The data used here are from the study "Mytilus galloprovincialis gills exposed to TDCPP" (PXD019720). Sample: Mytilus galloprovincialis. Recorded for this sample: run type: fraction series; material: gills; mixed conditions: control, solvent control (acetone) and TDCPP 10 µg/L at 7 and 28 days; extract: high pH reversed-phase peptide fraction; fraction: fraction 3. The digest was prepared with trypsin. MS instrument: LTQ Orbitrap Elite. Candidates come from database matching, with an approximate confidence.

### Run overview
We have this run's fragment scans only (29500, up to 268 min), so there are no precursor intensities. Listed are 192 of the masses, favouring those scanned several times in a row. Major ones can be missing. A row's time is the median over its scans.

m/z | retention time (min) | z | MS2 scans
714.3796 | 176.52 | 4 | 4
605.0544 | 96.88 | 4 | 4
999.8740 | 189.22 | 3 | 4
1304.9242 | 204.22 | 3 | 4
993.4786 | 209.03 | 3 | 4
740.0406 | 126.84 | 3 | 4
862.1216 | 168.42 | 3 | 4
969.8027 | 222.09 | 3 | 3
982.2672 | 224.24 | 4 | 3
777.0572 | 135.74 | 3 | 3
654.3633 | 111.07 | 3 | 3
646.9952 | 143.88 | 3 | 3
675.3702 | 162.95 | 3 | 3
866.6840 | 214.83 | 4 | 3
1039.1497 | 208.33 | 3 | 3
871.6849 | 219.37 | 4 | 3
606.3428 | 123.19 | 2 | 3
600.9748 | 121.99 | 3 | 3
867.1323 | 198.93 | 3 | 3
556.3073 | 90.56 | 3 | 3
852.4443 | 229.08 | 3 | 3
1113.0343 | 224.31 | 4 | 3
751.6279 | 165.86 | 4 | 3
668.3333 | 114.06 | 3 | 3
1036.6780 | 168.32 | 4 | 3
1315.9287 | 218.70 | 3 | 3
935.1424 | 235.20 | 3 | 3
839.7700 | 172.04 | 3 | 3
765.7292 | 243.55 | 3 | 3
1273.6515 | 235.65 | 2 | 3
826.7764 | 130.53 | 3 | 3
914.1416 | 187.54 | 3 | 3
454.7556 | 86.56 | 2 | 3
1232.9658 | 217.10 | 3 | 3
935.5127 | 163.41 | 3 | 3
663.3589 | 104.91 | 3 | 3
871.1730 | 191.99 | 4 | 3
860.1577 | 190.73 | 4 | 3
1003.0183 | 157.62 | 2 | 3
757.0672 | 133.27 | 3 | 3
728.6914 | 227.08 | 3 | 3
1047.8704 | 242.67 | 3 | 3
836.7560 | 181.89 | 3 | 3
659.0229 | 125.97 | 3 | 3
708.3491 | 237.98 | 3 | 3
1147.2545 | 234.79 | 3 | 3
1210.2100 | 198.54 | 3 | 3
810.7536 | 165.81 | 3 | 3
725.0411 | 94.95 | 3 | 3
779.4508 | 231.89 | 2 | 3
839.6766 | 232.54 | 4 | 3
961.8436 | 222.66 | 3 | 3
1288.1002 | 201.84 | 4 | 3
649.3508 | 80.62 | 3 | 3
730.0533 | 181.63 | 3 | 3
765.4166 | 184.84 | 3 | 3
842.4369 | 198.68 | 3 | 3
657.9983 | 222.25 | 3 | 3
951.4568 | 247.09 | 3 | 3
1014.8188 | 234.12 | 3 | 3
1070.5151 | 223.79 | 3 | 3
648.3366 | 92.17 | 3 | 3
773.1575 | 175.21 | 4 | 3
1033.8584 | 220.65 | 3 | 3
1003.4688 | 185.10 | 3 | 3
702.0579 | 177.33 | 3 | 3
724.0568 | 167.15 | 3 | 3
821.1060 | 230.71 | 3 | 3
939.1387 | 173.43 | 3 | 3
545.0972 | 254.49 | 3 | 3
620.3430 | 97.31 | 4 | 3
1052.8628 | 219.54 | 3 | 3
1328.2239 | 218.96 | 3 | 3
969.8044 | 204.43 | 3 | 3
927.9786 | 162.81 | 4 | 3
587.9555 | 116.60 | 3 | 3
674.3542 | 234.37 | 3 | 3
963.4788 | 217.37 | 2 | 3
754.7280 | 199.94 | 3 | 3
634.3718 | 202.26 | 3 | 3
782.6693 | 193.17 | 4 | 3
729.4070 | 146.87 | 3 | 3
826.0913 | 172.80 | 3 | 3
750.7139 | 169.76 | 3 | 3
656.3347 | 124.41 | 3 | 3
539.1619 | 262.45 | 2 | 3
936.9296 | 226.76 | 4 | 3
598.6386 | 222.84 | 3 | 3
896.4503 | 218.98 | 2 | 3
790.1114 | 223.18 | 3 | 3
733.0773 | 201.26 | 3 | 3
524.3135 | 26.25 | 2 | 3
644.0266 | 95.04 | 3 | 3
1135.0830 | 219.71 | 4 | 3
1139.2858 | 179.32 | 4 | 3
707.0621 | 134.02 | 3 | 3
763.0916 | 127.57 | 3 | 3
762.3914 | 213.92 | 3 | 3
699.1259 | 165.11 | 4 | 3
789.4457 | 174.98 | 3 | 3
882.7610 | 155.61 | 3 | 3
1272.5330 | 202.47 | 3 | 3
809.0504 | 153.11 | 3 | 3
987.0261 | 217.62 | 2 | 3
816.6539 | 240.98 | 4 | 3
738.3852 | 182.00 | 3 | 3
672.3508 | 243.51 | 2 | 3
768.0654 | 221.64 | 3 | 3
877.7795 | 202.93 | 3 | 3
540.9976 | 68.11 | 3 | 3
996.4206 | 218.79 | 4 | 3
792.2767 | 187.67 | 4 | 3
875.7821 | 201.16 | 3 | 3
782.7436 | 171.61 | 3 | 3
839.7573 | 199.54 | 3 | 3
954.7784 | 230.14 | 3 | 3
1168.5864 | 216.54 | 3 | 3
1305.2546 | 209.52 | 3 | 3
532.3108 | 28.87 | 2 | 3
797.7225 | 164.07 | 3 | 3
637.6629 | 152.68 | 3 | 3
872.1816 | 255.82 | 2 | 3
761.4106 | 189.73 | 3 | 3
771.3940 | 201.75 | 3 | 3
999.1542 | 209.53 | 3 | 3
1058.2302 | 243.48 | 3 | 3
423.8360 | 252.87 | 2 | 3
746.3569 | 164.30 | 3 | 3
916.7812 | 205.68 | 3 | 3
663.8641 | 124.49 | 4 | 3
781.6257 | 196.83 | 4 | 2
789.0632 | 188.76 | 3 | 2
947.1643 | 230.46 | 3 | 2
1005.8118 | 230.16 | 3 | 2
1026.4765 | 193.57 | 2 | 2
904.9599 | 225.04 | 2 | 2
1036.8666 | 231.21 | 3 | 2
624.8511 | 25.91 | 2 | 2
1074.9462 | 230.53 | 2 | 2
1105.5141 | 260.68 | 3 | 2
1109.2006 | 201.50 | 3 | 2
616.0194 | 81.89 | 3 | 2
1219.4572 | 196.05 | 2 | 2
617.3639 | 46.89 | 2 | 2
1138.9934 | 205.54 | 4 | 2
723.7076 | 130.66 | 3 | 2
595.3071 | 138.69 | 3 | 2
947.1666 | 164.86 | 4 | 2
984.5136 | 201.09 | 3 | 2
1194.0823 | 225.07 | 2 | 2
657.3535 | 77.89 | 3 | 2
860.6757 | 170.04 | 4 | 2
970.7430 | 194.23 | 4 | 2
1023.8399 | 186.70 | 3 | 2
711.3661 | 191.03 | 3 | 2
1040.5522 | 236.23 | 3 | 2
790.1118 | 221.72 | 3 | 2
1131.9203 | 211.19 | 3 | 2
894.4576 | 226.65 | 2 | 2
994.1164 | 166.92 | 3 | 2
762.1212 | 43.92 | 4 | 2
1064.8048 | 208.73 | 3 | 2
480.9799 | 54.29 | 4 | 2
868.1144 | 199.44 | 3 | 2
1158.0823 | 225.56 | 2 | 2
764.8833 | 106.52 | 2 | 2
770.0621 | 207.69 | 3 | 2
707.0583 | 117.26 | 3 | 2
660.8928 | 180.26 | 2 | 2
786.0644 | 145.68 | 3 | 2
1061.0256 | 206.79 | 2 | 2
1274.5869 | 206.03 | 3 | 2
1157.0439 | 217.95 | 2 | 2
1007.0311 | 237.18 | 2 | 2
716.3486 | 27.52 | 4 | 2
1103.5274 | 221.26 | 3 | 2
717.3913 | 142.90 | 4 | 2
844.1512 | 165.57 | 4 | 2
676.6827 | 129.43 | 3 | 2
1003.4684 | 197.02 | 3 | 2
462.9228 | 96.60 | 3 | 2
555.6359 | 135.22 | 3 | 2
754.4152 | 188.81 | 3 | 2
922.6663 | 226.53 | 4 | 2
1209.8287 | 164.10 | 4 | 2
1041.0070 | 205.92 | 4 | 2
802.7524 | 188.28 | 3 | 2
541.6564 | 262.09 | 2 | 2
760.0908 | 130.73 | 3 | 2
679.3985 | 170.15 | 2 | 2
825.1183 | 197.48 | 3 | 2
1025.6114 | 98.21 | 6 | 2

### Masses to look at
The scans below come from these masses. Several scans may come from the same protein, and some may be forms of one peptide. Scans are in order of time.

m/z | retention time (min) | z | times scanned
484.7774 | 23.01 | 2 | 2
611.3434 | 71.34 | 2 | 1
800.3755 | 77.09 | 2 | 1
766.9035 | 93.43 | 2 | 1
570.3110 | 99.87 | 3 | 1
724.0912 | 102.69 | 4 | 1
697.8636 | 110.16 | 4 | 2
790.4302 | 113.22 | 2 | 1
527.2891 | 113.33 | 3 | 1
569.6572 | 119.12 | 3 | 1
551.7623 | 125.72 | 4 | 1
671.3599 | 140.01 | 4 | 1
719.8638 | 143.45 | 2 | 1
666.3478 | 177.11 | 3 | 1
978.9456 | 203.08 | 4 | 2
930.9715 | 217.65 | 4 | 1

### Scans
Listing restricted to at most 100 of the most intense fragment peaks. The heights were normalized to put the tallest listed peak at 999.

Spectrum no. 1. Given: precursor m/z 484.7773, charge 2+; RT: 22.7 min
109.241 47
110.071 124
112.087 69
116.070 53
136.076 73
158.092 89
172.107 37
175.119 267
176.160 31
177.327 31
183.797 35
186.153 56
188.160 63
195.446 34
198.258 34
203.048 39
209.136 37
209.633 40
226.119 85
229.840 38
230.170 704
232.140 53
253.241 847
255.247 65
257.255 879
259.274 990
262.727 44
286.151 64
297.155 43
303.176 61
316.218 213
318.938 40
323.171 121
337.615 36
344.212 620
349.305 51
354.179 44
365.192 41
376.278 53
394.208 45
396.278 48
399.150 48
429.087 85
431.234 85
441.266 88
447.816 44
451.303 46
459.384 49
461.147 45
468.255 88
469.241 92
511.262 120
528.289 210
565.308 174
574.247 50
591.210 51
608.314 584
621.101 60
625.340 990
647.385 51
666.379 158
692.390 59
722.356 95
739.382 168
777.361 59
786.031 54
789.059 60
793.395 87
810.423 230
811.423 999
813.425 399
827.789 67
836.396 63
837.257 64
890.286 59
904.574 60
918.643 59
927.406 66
Assigned peaks: 112.087 (imm(R-NH3)); 158.092 (y1-NH3); 175.119 (y1); 230.170 (cleaved tag); 232.140 (y2); 286.151 (y3-NH3); 297.155 (int. PQA); 303.176 (y3); 316.218 (a1); 323.171 (int. PPQ); 344.212 (b1); 354.179 (int. PQAG); 394.208 (int. PPQA); 431.234 (y4); 441.266 (b2); 511.262 (y5-NH3); 528.289 (y5); 608.314 (y6-NH3); 625.340 (y6); 666.379 (b4)
Peptide: (+229.16)-NPPQAGR [firm, 99%]
Source protein: Polyadenylate-binding protein (MGAL_10B050146, A0A8B6FFL0)

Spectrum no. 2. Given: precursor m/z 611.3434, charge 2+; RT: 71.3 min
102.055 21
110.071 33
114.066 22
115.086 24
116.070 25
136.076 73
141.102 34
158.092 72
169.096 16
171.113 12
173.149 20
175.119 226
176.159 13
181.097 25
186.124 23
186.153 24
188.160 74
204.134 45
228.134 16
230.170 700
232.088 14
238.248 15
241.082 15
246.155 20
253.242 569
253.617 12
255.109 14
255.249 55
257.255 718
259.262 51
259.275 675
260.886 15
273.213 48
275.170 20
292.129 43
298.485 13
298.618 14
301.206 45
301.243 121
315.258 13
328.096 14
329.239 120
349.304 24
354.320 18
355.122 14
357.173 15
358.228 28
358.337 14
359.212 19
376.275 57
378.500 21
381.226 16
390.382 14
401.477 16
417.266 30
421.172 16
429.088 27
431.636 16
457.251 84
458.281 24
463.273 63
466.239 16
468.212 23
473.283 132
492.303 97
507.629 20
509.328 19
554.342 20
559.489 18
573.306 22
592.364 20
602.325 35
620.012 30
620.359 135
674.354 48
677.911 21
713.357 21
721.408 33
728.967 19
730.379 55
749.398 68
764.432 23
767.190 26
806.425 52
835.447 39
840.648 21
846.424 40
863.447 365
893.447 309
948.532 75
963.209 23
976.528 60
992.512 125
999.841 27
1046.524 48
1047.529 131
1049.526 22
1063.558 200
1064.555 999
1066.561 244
Assigned peaks: 102.055 (imm(E)); 136.076 (imm(Y)); 158.092 (y1-NH3); 175.119 (y1); 228.134 (int. GGL); 230.170 (cleaved tag); 246.155 (y2); 301.243 (a1); 329.239 (b1); 421.172 (int. YQE); 473.283 (y5); 492.303 (b2); 592.364 (a3); 602.325 (y6); 620.359 (b3); 713.357 (y7-NH3); 721.408 (a4); 730.379 (y7); 749.398 (b4); 806.425 (b5); 835.447 (a6); 846.424 (b6-NH3); 863.447 (b6); 893.447 (y8); 948.532 (a7); 976.528 (b7)
Peptide: (+229.16)-VYQEGGLAR [firm, 99%]
Source protein: Solute carrier family 25 (Mitochondrial dicarboxylate transporter), member 10 (MGAL_10B061948, A0A8B6BRX3)

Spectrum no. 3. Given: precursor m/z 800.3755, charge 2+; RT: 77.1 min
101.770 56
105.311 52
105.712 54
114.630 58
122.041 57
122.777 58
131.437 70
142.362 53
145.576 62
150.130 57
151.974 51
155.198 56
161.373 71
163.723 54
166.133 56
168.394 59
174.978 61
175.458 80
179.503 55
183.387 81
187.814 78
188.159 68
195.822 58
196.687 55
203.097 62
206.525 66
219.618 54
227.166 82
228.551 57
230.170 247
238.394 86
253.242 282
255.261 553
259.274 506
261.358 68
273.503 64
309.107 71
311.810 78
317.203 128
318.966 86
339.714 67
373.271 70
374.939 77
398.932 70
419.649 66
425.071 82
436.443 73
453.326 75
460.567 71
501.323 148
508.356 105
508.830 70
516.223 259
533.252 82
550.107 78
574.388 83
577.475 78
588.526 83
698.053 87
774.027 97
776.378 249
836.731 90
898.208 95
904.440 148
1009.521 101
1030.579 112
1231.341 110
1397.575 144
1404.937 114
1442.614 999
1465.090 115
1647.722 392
Assigned peaks: 230.170 (cleaved tag); 317.203 (b1); 501.323 (b3); 516.223 (y4-NH3); 533.252 (y4); 776.378 (b5); 904.440 (b6)
Peptide: (+229.16)-SALC(+57.02)DQYPTC(+57.02)R [good, 90%]
Source protein: Uncharacterized protein (MGAL_10B031612, A0A8B6EJW0)

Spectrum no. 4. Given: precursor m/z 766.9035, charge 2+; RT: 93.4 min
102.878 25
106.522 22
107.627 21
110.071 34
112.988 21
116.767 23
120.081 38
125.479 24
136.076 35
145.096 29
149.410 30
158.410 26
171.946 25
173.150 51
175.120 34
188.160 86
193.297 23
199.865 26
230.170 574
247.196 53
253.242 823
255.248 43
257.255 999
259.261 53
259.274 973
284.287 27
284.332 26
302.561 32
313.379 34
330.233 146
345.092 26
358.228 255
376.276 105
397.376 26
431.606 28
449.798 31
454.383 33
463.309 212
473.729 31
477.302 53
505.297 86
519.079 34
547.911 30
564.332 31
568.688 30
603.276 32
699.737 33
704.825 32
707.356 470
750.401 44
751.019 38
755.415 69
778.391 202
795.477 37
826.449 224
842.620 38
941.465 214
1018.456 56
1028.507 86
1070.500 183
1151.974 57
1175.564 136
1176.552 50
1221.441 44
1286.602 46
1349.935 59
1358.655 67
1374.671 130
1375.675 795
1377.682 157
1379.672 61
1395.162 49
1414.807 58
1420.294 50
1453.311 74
Assigned peaks: 120.081 (imm(F)); 136.076 (imm(Y)); 230.170 (cleaved tag); 330.233 (a1); 358.228 (b1); 376.276 (y1); 463.309 (y2); 477.302 (a2); 505.297 (b2); 564.332 (a3); 707.356 (b4); 750.401 (a5); 755.415 (y4); 778.391 (b5); 826.449 (y5); 941.465 (b6); 1028.507 (y7); 1070.500 (b7); 1175.564 (y8)
Peptide: (+229.16)-QFSDAYESK(+229.16) [firm, 99%]
Source protein: ATP-citrate synthase (MGAL_10B008351, A0A8B6DV70)

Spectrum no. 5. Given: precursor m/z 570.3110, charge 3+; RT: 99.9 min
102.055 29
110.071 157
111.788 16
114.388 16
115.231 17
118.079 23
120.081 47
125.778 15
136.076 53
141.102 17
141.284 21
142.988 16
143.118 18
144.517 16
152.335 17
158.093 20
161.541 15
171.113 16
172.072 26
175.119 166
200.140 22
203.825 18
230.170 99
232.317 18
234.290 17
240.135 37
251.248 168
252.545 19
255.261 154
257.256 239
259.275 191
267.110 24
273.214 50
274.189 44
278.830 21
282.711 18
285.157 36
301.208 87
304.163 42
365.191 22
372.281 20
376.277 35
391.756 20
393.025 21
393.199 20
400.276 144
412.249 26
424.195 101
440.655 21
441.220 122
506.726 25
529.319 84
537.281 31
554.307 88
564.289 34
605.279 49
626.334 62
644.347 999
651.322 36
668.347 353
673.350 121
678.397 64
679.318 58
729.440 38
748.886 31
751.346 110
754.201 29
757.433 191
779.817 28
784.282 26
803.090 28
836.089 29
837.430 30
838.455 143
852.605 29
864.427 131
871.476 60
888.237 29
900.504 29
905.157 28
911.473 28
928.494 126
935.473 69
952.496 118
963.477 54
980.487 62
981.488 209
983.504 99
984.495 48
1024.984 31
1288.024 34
Assigned peaks: 102.055 (imm(E)); 110.071 (imm(H)); 143.118 (int. GL-CO); 158.093 (y1-NH3); 171.113 (int. GL); 172.072 (int. NG); 175.119 (y1); 230.170 (cleaved tag); 267.110 (int. HE); 273.214 (a1); 285.157 (int. LNG); 301.208 (b1); 304.163 (y2); 365.191 (int. NIH); 372.281 (a2); 400.276 (b2); 424.195 (y3-NH3); 441.220 (y3); 529.319 (b3); 537.281 (y4-NH3); 554.307 (y4); 626.334 (b4-H2O); 644.347 (b4); 651.322 (y5-NH3); 668.347 (y5); 729.440 (a5); 757.433 (b5); 838.455 (y7); 871.476 (b6); 900.504 (a7); 911.473 (b7-NH3); 928.494 (b7); 935.473 (y8-NH3); 952.496 (y8)
Peptide: (+229.16)-AVEDLNGLNIHER [firm, 99%]
Source protein: Polyadenylate-binding protein (MGAL_10B050146, A0A8B6FFL0)

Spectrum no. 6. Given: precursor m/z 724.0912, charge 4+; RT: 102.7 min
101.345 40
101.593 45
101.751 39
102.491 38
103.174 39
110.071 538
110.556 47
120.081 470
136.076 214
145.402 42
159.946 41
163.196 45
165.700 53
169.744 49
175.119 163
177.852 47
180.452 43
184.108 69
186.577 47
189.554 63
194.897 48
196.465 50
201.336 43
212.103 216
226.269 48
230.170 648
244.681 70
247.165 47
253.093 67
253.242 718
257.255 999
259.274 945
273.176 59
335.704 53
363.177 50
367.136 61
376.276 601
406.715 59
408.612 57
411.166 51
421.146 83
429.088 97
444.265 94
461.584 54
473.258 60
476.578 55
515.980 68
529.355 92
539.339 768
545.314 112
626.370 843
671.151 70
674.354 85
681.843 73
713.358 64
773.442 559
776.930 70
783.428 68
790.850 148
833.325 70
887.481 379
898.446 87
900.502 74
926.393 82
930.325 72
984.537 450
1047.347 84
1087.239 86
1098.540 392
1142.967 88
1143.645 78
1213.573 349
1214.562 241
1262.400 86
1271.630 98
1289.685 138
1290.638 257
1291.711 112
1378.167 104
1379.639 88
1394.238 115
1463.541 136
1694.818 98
Assigned peaks: 110.071 (imm(H)); 120.081 (imm(F)); 136.076 (imm(Y)); 230.170 (cleaved tag); 367.136 (int. DHN); 376.276 (y1); 539.339 (y2); 626.370 (y3); 773.442 (y4); 887.481 (y5); 984.537 (y6); 1098.540 (b7); 1213.573 (b8)
Peptide: (+229.16)-RTYGFEDDHNDENSPNFSYK(+229.16) [good, 90%]
Source protein: Reticulocalbin-3 (MGAL_10B092212B, A0A8B6GTM1)

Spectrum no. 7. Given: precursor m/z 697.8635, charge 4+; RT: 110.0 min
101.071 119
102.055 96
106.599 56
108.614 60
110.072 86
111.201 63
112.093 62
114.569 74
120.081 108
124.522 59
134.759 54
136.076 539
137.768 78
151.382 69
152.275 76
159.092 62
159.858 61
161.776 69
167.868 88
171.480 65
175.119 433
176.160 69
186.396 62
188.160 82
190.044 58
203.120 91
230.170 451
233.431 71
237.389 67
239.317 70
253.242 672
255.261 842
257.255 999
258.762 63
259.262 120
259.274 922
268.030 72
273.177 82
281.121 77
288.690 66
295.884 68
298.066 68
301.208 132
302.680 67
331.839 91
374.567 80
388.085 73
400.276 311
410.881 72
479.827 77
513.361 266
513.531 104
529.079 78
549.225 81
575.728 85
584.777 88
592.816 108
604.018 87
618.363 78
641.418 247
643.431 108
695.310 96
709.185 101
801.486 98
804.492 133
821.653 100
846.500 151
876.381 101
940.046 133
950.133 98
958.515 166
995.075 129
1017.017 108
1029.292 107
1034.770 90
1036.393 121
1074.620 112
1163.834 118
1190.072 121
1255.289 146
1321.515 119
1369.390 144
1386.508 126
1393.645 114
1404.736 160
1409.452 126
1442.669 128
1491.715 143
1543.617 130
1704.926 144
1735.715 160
Assigned peaks: 101.071 (imm(Q)); 102.055 (imm(E)); 136.076 (imm(Y)); 175.119 (y1); 230.170 (cleaved tag); 301.208 (b1); 400.276 (b2); 513.361 (b3); 641.418 (b4); 846.500 (y5); 958.515 (y6-NH3); 1074.620 (y7)
Peptide: (+229.16)-AVIQYRDDETMYVEAQK(+229.16)DR [good, 90%]
Source protein: Arp2/3 complex 34 kDa subunit (MGAL_10B049048, A0A8B6CTE1)

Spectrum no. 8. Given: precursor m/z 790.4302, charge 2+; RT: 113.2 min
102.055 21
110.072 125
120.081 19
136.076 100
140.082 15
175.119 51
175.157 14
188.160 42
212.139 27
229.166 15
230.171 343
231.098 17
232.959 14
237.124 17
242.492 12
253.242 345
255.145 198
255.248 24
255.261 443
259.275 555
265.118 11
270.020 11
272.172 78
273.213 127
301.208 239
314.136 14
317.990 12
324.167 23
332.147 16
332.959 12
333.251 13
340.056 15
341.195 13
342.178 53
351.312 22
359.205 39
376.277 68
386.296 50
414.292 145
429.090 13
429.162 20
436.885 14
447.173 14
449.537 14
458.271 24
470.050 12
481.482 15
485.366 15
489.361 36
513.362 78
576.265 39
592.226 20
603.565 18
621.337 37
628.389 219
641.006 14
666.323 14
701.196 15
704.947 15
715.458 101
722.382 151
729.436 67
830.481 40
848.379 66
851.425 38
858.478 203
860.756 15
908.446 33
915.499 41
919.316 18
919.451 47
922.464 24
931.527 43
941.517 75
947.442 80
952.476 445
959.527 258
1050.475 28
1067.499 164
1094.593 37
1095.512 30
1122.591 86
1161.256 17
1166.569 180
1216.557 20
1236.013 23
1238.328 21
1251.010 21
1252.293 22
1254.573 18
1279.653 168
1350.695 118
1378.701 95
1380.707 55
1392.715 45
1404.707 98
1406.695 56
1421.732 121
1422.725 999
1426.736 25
Assigned peaks: 102.055 (imm(E)); 136.076 (imm(Y)); 175.119 (y1); 230.171 (cleaved tag); 231.098 (int. TE); 237.124 (int. TY-CO); 255.145 (y2-NH3); 265.118 (int. TY); 272.172 (y2); 273.213 (a1); 301.208 (b1); 314.136 (int. TET-H2O); 332.147 (int. TET); 341.195 (y3-H2O); 342.178 (y3-NH3); 359.205 (y3); 386.296 (a2); 414.292 (b2); 447.173 (int. DTET); 458.271 (y4); 485.366 (a3); 513.362 (b3); 621.337 (y5); 628.389 (b4); 722.382 (y6); 729.436 (b5); 830.481 (a6); 851.425 (y7); 858.478 (b6); 931.527 (a7); 941.517 (b7-H2O); 952.476 (y8); 959.527 (b7); 1050.475 (y9-NH3); 1067.499 (y9); 1094.593 (a8); 1122.591 (b8); 1166.569 (y10); 1279.653 (y11)
Peptide: (+229.16)-ALVDTETYVSPR [firm, 99%]
Source protein: Uncharacterized protein (MGAL_10B029061, A0A8B6CEW4)

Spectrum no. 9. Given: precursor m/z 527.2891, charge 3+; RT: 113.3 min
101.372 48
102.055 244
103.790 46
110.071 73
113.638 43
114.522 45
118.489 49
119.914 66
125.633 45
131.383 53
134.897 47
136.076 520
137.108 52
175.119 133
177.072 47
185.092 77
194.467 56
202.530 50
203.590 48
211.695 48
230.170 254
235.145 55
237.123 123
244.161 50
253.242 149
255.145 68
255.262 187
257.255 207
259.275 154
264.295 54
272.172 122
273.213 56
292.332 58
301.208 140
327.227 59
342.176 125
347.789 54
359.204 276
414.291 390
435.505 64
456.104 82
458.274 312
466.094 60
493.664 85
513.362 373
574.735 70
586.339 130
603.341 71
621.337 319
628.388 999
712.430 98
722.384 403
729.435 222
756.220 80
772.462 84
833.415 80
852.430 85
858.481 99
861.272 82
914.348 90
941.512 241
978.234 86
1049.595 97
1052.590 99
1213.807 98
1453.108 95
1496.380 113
Same neutral mass as scan 8, in a different charge state and at about the same time. Recurring here: scan 8's b5, b6, y1, y2, y3, y4, y5 and y6.
Assigned peaks: 102.055 (imm(E)); 136.076 (imm(Y)); 175.119 (y1); 185.092 (int. SP); 230.170 (cleaved tag); 255.145 (y2-NH3); 272.172 (y2); 273.213 (a1); 301.208 (b1); 342.176 (y3-NH3); 359.204 (y3); 414.291 (b2); 458.274 (y4); 513.362 (b3); 621.337 (y5); 628.388 (b4); 722.384 (y6); 729.435 (b5); 833.415 (y7-H2O); 858.481 (b6); 941.512 (b7-H2O)
Peptide: (+229.16)-ALVDTETYVSPR [firm, 99%]
Source protein: Uncharacterized protein (MGAL_10B029061, A0A8B6CEW4)

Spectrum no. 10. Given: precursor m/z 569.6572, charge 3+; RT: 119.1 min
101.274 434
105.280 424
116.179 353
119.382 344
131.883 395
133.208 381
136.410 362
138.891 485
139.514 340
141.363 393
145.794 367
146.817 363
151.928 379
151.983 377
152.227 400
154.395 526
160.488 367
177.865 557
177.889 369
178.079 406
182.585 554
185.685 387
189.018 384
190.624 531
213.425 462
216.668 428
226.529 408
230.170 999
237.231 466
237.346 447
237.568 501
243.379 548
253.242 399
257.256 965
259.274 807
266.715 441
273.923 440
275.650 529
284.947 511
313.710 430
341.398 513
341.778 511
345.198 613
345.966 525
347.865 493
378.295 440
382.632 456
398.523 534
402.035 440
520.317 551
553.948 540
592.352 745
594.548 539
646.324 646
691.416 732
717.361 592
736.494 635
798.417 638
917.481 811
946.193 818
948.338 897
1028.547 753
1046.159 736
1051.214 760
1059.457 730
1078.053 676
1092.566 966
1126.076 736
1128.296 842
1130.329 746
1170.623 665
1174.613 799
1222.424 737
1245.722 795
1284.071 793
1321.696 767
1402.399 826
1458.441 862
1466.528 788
Assigned peaks: 230.170 (cleaved tag); 592.352 (y3); 646.324 (b4); 691.416 (y4); 717.361 (b5); 798.417 (b6-H2O); 917.481 (b7)
Peptide: (+229.16)-SAEEAVTVVESK(+229.16) [good, 90%]
Source protein: Acetyl-CoA hydrolase (MGAL_10B032800, A0A8B6EXG2)

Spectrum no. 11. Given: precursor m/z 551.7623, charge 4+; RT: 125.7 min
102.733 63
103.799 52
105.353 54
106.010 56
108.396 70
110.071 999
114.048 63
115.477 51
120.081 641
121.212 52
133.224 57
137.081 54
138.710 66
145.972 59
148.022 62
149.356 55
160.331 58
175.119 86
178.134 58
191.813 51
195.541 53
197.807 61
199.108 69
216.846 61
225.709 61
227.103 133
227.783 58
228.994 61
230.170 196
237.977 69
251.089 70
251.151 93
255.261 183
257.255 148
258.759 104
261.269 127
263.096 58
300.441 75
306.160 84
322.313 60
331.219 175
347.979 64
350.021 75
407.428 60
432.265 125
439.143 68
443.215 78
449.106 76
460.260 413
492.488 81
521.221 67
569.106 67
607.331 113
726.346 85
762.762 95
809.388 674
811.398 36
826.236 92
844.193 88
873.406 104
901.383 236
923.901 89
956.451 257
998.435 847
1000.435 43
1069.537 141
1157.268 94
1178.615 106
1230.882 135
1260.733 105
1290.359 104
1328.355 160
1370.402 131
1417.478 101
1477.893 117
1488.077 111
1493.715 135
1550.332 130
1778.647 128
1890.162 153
Assigned peaks: 110.071 (imm(H)); 120.081 (imm(F)); 175.119 (y1); 199.108 (int. PE-CO); 227.103 (int. PE); 230.170 (cleaved tag); 251.151 (int. LH); 306.160 (y2); 331.219 (b1); 432.265 (a2); 443.215 (y3); 460.260 (b2); 607.331 (b3); 809.388 (b5); 901.383 (y7); 956.451 (b6); 998.435 (y8); 1069.537 (b7)
Peptide: (+229.16)-TEFSDFLHPEEAEHMR [firm, 99%]
Source protein: Reticulocalbin-3 (MGAL_10B092212B, A0A8B6GTM1)

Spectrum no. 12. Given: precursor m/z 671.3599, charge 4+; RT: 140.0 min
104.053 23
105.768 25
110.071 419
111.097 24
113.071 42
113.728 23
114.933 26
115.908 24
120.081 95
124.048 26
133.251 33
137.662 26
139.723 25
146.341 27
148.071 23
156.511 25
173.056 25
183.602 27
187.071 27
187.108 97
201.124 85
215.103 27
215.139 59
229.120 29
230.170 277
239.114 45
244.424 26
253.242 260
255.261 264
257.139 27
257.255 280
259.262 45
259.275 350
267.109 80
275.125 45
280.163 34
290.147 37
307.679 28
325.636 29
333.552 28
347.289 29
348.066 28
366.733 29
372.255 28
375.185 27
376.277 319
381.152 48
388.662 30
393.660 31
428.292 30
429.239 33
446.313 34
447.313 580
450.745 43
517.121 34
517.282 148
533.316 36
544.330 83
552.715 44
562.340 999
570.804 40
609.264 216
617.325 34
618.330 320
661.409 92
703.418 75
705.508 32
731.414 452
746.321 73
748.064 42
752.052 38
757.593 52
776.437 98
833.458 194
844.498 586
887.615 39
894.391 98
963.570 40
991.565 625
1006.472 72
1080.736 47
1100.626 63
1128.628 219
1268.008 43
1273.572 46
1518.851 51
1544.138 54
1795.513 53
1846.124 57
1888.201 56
Assigned peaks: 110.071 (imm(H)); 120.081 (imm(F)); 173.056 (int. GD); 187.071 (int. AD); 187.108 (int. DV-CO); 201.124 (int. ID-CO); 215.103 (int. DV); 215.139 (int. TI); 229.120 (int. ID); 230.170 (cleaved tag); 239.114 (int. HE-CO); 267.109 (int. HE); 275.125 (int. HH); 376.277 (y1); 381.152 (int. HEGG); 447.313 (y2); 517.282 (b3); 544.330 (y3-H2O); 562.340 (y3); 617.325 (b15 3+); 618.330 (b4); 661.409 (y4); 703.418 (a5); 731.414 (b5); 776.437 (y5); 833.458 (y6); 844.498 (b6); 963.570 (a7); 991.565 (b7); 1100.626 (a8); 1128.628 (b8)
Peptide: (+229.16)-TADTILFHHEGGIDIGDVDAK(+229.16) [firm, 99%]
Source protein: ATP-citrate synthase (MGAL_10B008351, A0A8B6DV70)

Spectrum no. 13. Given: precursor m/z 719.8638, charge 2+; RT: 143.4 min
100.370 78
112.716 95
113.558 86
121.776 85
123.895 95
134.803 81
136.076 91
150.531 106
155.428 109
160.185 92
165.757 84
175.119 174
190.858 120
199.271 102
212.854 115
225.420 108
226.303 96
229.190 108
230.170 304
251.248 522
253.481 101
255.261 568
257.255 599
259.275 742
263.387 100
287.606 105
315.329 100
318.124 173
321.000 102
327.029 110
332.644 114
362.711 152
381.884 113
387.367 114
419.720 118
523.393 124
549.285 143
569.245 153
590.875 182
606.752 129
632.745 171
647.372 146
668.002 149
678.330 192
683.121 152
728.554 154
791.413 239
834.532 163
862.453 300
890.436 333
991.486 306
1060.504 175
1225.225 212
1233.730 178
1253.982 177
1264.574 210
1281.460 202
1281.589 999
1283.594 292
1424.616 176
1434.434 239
Assigned peaks: 175.119 (y1); 230.170 (cleaved tag); 318.124 (y2-NH3); 549.285 (b3); 678.330 (b4); 791.413 (b5); 862.453 (b6); 890.436 (y7); 991.486 (b7)
Peptide: (+229.16)-GFDELAELC(+57.02)R [firm, 99%]
Source protein: C-type lectin domain-containing protein (MGAL_10B063595, A0A8B6G885)

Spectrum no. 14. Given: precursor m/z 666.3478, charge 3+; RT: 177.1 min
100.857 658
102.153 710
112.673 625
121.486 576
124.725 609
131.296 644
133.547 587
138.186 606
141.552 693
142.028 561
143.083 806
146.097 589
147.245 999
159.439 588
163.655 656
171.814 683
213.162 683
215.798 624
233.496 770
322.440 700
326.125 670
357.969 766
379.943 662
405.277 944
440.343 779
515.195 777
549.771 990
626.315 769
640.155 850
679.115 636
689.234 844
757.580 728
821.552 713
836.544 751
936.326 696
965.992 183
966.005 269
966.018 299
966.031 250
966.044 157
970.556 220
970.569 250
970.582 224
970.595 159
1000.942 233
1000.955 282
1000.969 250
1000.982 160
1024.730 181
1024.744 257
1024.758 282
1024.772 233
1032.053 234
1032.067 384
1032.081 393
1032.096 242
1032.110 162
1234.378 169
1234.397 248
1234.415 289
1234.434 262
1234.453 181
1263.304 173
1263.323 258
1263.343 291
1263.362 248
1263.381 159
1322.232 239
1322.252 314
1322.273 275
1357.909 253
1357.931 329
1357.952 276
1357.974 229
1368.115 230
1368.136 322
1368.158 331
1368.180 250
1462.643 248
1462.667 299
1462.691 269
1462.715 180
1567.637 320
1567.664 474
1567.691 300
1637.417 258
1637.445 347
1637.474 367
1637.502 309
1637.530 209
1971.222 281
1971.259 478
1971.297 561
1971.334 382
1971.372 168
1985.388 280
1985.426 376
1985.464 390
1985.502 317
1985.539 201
Assigned peaks: none made
Peptide: unknown

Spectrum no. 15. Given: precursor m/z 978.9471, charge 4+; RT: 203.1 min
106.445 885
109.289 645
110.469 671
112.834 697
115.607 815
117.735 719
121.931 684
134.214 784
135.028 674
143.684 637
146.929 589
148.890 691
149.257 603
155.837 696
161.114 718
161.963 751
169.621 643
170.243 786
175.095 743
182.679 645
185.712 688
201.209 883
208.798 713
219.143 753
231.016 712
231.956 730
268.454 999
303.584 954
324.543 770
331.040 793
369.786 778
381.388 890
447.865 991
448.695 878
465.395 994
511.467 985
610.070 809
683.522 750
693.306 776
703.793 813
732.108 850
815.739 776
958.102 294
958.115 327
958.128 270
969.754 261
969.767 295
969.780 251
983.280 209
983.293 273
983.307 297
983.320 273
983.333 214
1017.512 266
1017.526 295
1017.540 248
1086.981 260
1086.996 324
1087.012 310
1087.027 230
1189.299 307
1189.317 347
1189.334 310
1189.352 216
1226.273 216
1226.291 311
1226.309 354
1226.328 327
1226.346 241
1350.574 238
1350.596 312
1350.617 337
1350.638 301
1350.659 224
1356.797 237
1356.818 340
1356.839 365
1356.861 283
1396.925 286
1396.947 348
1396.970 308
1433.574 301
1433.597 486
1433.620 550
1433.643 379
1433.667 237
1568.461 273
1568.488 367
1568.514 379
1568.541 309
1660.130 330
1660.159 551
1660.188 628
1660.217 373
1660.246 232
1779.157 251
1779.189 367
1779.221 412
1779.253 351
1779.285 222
Assigned peaks: none made
Peptide: not identified

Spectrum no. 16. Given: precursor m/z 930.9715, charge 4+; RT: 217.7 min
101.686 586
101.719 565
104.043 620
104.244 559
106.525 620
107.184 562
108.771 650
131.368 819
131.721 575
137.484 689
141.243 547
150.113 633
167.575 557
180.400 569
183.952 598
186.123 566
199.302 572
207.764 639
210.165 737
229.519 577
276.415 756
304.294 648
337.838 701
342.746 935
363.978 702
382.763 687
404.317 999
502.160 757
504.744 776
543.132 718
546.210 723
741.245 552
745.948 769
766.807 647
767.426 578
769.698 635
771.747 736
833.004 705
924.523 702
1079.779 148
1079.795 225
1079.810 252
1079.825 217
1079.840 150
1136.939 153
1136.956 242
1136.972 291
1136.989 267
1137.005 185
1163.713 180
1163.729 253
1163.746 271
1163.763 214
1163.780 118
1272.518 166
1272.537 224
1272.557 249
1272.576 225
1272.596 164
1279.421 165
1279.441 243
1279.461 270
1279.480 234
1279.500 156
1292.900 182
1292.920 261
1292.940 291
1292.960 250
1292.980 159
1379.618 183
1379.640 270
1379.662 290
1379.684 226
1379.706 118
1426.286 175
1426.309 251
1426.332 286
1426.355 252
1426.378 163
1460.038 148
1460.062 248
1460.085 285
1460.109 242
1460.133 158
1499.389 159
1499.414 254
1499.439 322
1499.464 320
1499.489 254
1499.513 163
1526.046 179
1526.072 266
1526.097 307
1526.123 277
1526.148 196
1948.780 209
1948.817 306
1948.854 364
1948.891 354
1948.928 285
Assigned peaks: none made
Peptide: unassigned

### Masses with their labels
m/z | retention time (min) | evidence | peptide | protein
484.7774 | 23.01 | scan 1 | (+229.16)-NPPQAGR | Polyadenylate-binding protein (A0A8B6FFL0)
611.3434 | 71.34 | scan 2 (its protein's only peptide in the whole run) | (+229.16)-VYQEGGLAR | Solute carrier family 25 (Mitochondrial dicarboxylate transporter), member 10 (A0A8B6BRX3) (rests on one peptide)
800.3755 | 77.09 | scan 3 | (+229.16)-SALC(+57.02)DQYPTC(+57.02)R | Uncharacterized protein (A0A8B6EJW0)
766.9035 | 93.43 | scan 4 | (+229.16)-QFSDAYESK(+229.16) | ATP-citrate synthase (A0A8B6DV70)
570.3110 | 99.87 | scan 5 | (+229.16)-AVEDLNGLNIHER | Polyadenylate-binding protein (A0A8B6FFL0)
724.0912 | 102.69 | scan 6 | (+229.16)-RTYGFEDDHNDENSPNFSYK(+229.16) | Reticulocalbin-3 (A0A8B6GTM1)
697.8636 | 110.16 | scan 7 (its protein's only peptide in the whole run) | (+229.16)-AVIQYRDDETMYVEAQK(+229.16)DR | Arp2/3 complex 34 kDa subunit (A0A8B6CTE1) (rests on one peptide)
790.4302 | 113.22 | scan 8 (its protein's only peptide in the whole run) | (+229.16)-ALVDTETYVSPR | Uncharacterized protein (A0A8B6CEW4) (rests on one peptide)
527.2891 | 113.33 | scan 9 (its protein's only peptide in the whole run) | (+229.16)-ALVDTETYVSPR | Uncharacterized protein (A0A8B6CEW4) (rests on one peptide)
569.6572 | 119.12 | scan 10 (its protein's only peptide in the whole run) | (+229.16)-SAEEAVTVVESK(+229.16) | Acetyl-CoA hydrolase (A0A8B6EXG2) (rests on one peptide)
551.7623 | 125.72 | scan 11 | (+229.16)-TEFSDFLHPEEAEHMR | Reticulocalbin-3 (A0A8B6GTM1)
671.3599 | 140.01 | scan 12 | (+229.16)-TADTILFHHEGGIDIGDVDAK(+229.16) | ATP-citrate synthase (A0A8B6DV70)
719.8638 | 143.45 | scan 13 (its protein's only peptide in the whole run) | (+229.16)-GFDELAELC(+57.02)R | C-type lectin domain-containing protein (A0A8B6G885) (rests on one peptide)
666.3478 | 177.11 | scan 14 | unlabelled | -
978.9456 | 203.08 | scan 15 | unlabelled | -
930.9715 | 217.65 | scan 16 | unlabelled | -

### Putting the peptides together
- Scans 1 and 5: 2 peptides of Polyadenylate-binding protein (MGAL_10B050146, A0A8B6FFL0). These scans cover residues 682-694 and 925-931 of its 1014 residues.
- Scans 4 and 12: 2 peptides of ATP-citrate synthase (MGAL_10B008351, A0A8B6DV70). These scans cover residues 124-144 and 931-939 of its 1095 residues.
- Scans 6 and 11: 2 peptides of Reticulocalbin-3 (MGAL_10B092212B, A0A8B6GTM1). These scans cover residues 137-156 and 180-195 of its 320 residues.